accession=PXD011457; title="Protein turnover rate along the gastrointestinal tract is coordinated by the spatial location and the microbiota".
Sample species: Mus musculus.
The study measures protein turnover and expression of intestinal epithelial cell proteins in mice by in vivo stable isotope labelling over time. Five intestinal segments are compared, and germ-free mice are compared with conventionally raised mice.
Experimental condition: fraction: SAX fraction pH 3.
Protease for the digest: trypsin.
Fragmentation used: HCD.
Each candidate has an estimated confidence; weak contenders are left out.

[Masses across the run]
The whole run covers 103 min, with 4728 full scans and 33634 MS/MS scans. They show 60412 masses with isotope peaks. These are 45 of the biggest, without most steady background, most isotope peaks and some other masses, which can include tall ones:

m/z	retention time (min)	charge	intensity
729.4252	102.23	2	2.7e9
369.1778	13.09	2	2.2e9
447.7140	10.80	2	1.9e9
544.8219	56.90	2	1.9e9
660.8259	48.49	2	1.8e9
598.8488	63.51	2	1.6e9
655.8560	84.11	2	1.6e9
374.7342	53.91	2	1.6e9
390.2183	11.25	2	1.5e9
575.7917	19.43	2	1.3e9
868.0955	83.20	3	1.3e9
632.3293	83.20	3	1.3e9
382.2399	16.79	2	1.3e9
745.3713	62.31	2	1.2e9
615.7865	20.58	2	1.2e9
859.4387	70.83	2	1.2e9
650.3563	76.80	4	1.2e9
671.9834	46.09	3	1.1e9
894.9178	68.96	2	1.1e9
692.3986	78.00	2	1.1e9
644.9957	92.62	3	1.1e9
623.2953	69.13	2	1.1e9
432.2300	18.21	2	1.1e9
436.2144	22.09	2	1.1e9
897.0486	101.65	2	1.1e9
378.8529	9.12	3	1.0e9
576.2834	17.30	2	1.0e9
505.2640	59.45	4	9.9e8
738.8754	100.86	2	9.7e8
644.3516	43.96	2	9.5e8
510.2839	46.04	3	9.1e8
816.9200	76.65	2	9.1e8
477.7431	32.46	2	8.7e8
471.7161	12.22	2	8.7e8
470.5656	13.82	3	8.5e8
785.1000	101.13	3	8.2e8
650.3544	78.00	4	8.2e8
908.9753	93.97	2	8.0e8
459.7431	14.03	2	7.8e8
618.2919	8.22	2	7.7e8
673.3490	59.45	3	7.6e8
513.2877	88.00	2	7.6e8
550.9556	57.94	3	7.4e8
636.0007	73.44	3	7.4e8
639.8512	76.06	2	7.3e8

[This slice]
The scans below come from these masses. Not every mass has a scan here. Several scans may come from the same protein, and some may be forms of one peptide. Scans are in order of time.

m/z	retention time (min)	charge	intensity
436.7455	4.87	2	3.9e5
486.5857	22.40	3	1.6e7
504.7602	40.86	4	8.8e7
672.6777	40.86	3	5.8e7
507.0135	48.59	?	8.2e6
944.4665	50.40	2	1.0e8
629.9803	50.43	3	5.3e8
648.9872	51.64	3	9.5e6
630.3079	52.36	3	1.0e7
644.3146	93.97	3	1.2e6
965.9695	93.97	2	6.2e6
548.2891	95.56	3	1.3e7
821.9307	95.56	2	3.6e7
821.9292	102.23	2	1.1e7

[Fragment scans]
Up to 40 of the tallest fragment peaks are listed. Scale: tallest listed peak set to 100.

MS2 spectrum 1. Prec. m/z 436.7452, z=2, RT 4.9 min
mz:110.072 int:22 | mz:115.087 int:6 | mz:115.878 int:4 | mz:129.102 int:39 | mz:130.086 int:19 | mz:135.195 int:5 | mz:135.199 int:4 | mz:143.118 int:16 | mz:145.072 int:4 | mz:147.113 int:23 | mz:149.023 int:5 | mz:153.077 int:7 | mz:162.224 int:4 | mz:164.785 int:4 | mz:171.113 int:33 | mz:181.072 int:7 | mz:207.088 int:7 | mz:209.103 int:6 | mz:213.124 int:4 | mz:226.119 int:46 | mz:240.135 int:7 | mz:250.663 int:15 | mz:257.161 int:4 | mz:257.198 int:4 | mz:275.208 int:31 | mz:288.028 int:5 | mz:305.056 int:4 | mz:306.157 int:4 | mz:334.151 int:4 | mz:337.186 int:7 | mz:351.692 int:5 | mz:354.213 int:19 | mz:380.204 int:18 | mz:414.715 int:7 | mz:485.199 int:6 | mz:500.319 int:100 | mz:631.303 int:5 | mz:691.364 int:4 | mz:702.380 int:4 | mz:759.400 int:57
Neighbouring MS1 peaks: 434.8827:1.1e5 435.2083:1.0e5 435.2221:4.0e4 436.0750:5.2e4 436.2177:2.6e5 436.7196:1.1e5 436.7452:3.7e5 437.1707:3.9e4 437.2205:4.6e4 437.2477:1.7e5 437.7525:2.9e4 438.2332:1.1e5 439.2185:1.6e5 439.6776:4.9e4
Potential peptides:
1. LGSDPQKK (99%)
What each peak is: 129.102: y1-H2O; 130.086: y1-NH3; 143.118: a2; 147.113: y1; 171.113: b2; 226.119: internal-PQ; 240.135: b3-H2O; 250.663: y4^2; 257.161: internal-QK; 257.198: y2-H2O; 275.208: y2; 351.692: y6^2; 354.213: internal-PQK; 380.204: y7^2; 500.319: y4; 702.380: y6; 759.400: y7

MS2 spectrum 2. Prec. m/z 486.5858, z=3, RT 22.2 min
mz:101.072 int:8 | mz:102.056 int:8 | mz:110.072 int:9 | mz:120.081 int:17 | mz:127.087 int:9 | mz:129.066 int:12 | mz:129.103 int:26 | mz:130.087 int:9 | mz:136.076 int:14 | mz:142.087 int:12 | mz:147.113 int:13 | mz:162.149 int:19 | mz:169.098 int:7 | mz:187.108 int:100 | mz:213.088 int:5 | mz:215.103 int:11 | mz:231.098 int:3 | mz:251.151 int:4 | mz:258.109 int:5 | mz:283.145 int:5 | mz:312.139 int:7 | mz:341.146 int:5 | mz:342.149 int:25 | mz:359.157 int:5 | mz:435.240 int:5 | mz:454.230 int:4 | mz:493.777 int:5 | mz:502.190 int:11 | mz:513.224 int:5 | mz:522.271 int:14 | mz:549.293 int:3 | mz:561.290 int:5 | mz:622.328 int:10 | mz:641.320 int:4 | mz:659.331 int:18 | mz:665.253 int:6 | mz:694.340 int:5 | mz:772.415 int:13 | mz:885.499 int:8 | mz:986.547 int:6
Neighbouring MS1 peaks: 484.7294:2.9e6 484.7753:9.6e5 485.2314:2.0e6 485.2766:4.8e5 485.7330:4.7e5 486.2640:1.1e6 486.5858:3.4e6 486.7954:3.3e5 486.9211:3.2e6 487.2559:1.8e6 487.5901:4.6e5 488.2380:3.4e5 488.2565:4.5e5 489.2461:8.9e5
Potential peptides:
1. DVGAETLLHSC[+57.0215]KK (99%)
What each peak is: 101.072: internal-GA-CO; 102.056: immonium E; 110.072: immonium H; 129.066: internal-GA; 129.103: y1-H2O; 130.087: y1-NH3; 147.113: y1; 187.108: a2; 213.088: internal-ET-H2O; 215.103: b2; 231.098: internal-ET; 251.151: internal-LH; 258.109: internal-GAE; 359.157: internal-GAET; 435.240: y3; 493.777: y8^2; 513.224: internal-HSC[+57.0215]K; 522.271: y4; 549.293: y9-H2O^2; 622.328: y11^2; 641.320: y5-H2O; 659.331: y5; 772.415: y6; 885.499: y7; 986.547: y8

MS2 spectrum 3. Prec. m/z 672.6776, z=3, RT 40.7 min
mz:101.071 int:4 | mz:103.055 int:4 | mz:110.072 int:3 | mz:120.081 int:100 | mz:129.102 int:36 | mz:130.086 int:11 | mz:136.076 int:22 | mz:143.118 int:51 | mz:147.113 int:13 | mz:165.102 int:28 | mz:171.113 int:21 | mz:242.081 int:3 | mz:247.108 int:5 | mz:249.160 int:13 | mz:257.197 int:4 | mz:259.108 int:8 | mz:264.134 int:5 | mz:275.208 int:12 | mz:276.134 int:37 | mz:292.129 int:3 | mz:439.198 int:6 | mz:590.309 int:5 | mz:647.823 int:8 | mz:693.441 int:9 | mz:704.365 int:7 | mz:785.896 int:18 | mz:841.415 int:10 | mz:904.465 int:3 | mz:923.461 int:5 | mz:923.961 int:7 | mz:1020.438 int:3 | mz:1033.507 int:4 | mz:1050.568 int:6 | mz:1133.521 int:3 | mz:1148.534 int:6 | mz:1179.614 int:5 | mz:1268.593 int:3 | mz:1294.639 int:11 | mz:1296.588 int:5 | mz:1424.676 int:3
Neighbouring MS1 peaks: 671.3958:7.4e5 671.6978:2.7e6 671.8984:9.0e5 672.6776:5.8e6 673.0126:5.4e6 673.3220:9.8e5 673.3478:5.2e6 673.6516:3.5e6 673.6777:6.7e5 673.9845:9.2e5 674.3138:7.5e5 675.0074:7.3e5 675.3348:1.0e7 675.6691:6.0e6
Potential peptides:
1. AVFQYIDENQDRYVKK (99%)
What each peak is: 101.071: immonium Q; 120.081: immonium F; 129.102: y1-H2O; 130.086: y1-NH3; 136.076: immonium Y; 143.118: a2; 147.113: y1; 171.113: b2; 257.197: y2-H2O; 264.134: internal-QY-CO; 275.208: y2; 276.134: internal-FQ; 292.129: internal-QY; 439.198: internal-FQY; 590.309: y9^2; 647.823: y10^2; 693.441: y5; 704.365: y11^2; 785.896: y12^2; 841.415: y13-NH3^2; 923.461: y14^2; 923.961: y14^2 13C; 1050.568: y8; 1179.614: y9; 1294.639: y10

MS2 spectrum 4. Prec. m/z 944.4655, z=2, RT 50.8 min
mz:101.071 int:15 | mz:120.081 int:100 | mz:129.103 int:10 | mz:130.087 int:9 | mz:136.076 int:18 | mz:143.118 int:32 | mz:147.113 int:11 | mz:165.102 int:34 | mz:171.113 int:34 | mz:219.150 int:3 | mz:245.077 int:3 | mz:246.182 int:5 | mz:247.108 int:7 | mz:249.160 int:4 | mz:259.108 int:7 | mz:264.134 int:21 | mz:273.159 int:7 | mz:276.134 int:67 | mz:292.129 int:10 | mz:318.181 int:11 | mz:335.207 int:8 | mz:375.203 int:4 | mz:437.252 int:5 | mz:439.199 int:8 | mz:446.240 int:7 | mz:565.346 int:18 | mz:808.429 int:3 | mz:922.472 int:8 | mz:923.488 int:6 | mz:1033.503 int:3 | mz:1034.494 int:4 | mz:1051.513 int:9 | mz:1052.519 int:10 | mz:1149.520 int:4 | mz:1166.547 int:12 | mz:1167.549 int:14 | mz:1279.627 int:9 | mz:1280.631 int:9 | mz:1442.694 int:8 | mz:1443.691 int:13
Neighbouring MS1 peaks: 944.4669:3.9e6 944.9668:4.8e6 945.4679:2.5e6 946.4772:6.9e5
Relative to scan 3, this peptide measures about 128.09 Da lighter. Recurring here: scan 3's b2 and y1. Shifted by that mass: scan 3's y5 to 565.346 (y4 here), y8 to 922.472 (y7 here), y9 to 1051.513 (y8 here), y10 to 1166.547 (y9 here).
Potential peptides:
1. AVFQYIDENQDRYVK (99%)
What each peak is: 101.071: immonium Q; 120.081: immonium F; 129.103: y1-H2O; 130.087: y1-NH3; 136.076: immonium Y; 143.118: a2; 147.113: y1; 171.113: b2; 245.077: internal-DE; 246.182: y2; 264.134: internal-QY-CO; 276.134: internal-FQ; 292.129: internal-QY; 318.181: b3; 375.203: internal-VFQ; 439.199: internal-FQY; 446.240: b4; 565.346: y4; 808.429: y6; 922.472: y7; 1033.503: y8-H2O; 1034.494: y8-NH3; 1051.513: y8; 1052.519: y8 13C; 1149.520: y9-NH3; 1166.547: y9; 1167.549: y9 13C; 1279.627: y10; 1280.631: y10 13C; 1442.694: y11; 1443.691: y11 13C

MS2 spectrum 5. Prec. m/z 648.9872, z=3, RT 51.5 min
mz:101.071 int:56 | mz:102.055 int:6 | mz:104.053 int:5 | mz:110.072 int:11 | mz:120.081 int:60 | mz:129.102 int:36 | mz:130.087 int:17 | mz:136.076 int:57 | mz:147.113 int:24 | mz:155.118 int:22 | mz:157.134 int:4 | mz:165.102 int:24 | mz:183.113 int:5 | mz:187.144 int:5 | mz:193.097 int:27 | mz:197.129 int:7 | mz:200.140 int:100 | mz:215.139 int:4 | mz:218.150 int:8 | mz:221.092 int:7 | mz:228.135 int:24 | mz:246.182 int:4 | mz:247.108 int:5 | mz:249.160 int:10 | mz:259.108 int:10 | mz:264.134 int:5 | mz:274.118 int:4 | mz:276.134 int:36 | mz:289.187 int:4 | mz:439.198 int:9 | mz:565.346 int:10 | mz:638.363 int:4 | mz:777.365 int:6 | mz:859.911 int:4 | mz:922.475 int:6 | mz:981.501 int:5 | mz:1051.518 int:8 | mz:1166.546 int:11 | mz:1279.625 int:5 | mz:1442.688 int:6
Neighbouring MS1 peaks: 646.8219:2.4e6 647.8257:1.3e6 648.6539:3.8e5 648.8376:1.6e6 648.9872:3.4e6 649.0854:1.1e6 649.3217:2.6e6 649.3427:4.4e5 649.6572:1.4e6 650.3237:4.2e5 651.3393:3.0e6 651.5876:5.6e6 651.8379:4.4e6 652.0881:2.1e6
Relative to scan 4, this peptide measures about 57.02 Da heavier. The peaks in common include scan 4's y1, y2, y4, y7, y8, y9, y10 and y11. Shifted by that mass: that scan's b2 to 228.135.
Potential peptides:
1. [+57.0215]-AVFQYIDENQDRYVK (70%)
What each peak is: 101.071: a1; 102.055: immonium E; 120.081: immonium F; 129.102: y1-H2O; 130.087: y1-NH3; 136.076: immonium Y; 147.113: y1; 200.140: a2; 228.135: b2; 246.182: y2; 276.134: internal-FQ; 439.198: internal-FQY; 565.346: y4; 777.365: y12-NH3^2; 922.475: y7; 1051.518: y8; 1166.546: y9; 1279.625: y10; 1442.688: y11

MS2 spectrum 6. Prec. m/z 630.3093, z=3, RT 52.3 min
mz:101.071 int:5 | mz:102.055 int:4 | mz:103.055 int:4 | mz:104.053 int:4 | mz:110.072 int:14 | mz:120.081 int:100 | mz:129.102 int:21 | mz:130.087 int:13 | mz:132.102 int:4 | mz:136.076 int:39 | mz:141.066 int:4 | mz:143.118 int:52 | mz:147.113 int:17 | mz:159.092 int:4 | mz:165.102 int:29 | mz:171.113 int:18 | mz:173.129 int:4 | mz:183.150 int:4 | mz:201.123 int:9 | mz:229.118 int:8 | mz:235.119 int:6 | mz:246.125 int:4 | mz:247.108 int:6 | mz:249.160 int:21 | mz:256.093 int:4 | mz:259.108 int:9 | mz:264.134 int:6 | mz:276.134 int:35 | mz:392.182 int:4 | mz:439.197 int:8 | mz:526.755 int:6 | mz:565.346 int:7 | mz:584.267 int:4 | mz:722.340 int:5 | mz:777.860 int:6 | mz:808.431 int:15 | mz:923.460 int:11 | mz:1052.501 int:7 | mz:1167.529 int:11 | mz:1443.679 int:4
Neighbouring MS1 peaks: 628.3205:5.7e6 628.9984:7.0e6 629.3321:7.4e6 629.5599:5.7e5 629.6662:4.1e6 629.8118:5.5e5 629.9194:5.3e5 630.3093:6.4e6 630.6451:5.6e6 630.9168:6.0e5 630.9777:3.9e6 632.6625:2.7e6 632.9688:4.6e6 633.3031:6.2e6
Relative to scan 4, this peptide measures about 0.99 Da heavier. Shared peaks include that scan's b2, y1, y4 and y6. Shifted by that mass: that scan's y7 to 923.460, y8 to 1052.501, y9 to 1167.529, y11 to 1443.679.
Potential peptides:
1. AVFQYIDEN[+0.9840]QDRYVK (99%)
What each peak is: 101.071: immonium Q; 102.055: immonium E; 120.081: immonium F; 129.102: y1-H2O; 130.087: y1-NH3; 136.076: immonium Y; 143.118: a2; 147.113: y1; 171.113: b2; 201.123: internal-ID-CO; 229.118: internal-ID; 276.134: internal-FQ; 392.182: internal-YID; 439.197: internal-FQY; 526.755: y8^2; 565.346: y4; 584.267: y9^2; 722.340: y11^2; 777.860: y12-NH3^2; 808.431: y6; 923.460: y7; 1052.501: y8; 1167.529: y9; 1443.679: y11

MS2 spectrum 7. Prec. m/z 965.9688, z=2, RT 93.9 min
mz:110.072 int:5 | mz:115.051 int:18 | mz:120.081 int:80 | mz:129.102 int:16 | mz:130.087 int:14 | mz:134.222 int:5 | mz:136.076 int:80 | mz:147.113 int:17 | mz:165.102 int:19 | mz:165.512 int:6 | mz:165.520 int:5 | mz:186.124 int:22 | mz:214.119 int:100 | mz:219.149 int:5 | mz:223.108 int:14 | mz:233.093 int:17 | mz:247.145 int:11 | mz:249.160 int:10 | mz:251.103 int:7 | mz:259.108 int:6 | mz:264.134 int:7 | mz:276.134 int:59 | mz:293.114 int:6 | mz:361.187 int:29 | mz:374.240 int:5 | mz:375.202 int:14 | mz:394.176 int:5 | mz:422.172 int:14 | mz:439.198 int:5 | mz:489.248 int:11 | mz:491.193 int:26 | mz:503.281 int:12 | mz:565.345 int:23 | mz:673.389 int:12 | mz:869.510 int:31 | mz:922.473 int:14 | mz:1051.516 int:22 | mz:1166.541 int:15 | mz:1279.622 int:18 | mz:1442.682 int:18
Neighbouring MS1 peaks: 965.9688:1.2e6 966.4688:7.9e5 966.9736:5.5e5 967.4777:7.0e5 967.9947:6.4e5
Relative to scan 4, this peptide measures about 43.01 Da heavier. Recurring here: scan 4's y1, y4, y7, y8, y9, y10 and y11. Moved by the same mass: scan 4's b2 to 214.119, b3 to 361.187, b4 to 489.248.
Potential peptides:
1. [+43.0058]-AVFQYIDENQDRYVK (85%)
What each peak is: 115.051: b1; 120.081: immonium F; 129.102: y1-H2O; 130.087: y1-NH3; 136.076: immonium Y; 147.113: y1; 186.124: a2; 214.119: b2; 219.149: internal-VF-CO; 247.145: internal-VF; 276.134: internal-FQ; 361.187: b3; 375.202: internal-VFQ; 439.198: internal-FQY; 489.248: b4; 565.345: y4; 922.473: y7; 1051.516: y8; 1166.541: y9; 1279.622: y10; 1442.682: y11

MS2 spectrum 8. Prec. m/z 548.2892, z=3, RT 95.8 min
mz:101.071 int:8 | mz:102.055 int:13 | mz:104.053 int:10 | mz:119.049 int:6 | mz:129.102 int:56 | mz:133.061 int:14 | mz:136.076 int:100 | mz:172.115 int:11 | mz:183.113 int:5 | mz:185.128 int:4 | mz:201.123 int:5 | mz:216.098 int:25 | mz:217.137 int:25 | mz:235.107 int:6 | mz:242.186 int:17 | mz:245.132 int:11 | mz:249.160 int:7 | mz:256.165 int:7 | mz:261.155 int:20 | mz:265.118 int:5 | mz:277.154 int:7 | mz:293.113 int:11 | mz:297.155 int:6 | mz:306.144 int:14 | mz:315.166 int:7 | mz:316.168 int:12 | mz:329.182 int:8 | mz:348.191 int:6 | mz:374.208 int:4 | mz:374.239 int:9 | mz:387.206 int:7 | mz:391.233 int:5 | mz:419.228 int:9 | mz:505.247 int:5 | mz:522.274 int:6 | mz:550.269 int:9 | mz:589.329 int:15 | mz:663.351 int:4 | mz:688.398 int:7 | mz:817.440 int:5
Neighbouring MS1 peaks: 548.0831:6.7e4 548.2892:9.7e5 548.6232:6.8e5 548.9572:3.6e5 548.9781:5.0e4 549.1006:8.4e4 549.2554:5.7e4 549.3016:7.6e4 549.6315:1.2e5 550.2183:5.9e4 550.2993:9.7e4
Potential peptides:
1. MLAAYLYEVSQLKN (99%)
What each peak is: 101.071: immonium Q; 102.055: immonium E; 104.053: immonium M; 133.061: y1; 136.076: immonium Y; 185.128: internal-LA; 216.098: internal-SQ; 217.137: a2; 235.107: internal-AY; 242.186: internal-LK; 245.132: b2; 249.160: internal-YL-CO; 256.165: internal-LAA; 261.155: y2; 265.118: internal-YE-CO; 277.154: internal-YL; 293.113: internal-YE; 297.155: internal-VSQ-H2O; 306.144: internal-AAY; 315.166: internal-VSQ; 316.168: b3; 329.182: internal-SQL; 348.191: internal-AYL; 374.239: y3; 387.206: b4; 419.228: internal-LAAY; 522.274: a5; 550.269: b5; 589.329: y5; 663.351: b6; 688.398: y6; 817.440: y7

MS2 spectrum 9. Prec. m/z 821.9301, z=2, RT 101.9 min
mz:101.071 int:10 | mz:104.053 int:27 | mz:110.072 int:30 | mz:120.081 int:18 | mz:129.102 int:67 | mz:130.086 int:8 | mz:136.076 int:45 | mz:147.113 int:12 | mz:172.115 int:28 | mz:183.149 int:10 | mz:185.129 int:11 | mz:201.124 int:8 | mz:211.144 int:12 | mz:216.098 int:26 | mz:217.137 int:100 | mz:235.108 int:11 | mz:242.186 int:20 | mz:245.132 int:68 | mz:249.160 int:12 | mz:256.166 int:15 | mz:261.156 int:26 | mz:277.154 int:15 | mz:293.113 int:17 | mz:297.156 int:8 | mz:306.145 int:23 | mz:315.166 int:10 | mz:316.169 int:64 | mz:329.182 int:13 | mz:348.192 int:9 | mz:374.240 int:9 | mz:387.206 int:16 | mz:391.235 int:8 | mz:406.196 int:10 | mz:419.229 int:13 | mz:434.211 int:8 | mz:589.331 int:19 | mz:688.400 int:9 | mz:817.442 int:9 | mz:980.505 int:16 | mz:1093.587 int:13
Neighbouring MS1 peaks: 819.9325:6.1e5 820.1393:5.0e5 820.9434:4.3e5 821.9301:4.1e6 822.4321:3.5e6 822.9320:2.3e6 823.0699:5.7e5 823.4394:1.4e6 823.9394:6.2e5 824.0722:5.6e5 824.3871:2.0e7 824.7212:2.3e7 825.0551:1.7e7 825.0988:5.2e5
The same neutral mass as scan 8, at another charge, but 6 min later. Recurring here: scan 8's b2, b3, b4, y2, y3, y5, y6 and y7.
Potential peptides:
1. MLAAYLYEVSQLKN (99%)
What each peak is: 101.071: immonium Q; 104.053: immonium M; 136.076: immonium Y; 185.129: internal-LA; 216.098: internal-SQ; 217.137: a2; 235.108: internal-AY; 242.186: internal-LK; 245.132: b2; 249.160: internal-YL-CO; 256.166: internal-LAA; 261.156: y2; 277.154: internal-YL; 293.113: internal-YE; 297.156: internal-VSQ-H2O; 306.145: internal-AAY; 315.166: internal-VSQ; 316.169: b3; 329.182: internal-SQL; 348.192: internal-AYL; 374.240: y3; 387.206: b4; 406.196: internal-LYE; 419.229: internal-LAAY; 589.331: y5; 688.400: y6; 817.442: y7; 980.505: y8; 1093.587: y9

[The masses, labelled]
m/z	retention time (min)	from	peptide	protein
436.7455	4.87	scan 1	LGSDPQKK	Cndp2
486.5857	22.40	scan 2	DVGAETLLHSC[+57.0215]KK	Cndp2
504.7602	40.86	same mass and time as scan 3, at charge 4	AVFQYIDENQDRYVKK	Cndp2
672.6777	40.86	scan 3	AVFQYIDENQDRYVKK	Cndp2
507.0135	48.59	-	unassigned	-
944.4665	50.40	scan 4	AVFQYIDENQDRYVK	Cndp2
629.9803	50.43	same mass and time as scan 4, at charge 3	AVFQYIDENQDRYVK	Cndp2
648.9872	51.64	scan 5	[+57.0215]-AVFQYIDENQDRYVK (uncertain)	Cndp2, if the peptide is right
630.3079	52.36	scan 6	AVFQYIDEN[+0.9840]QDRYVK	Cndp2
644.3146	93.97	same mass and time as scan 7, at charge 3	[+43.0058]-AVFQYIDENQDRYVK	Cndp2
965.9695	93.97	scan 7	[+43.0058]-AVFQYIDENQDRYVK	Cndp2
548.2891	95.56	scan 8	MLAAYLYEVSQLKN	Cndp2
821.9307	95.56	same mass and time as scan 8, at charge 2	MLAAYLYEVSQLKN	Cndp2
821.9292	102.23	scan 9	MLAAYLYEVSQLKN	Cndp2

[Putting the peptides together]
- Scans 1, 2, 3, 4, 6, 7, 8 and 9: 5 peptides of Cytosolic non-specific dipeptidase (Cndp2, Q9D1A2). These scans cover residues 6-21, 85-92, 290-302 and 462-475 of its 475 residues. Scan 5 may belong here too.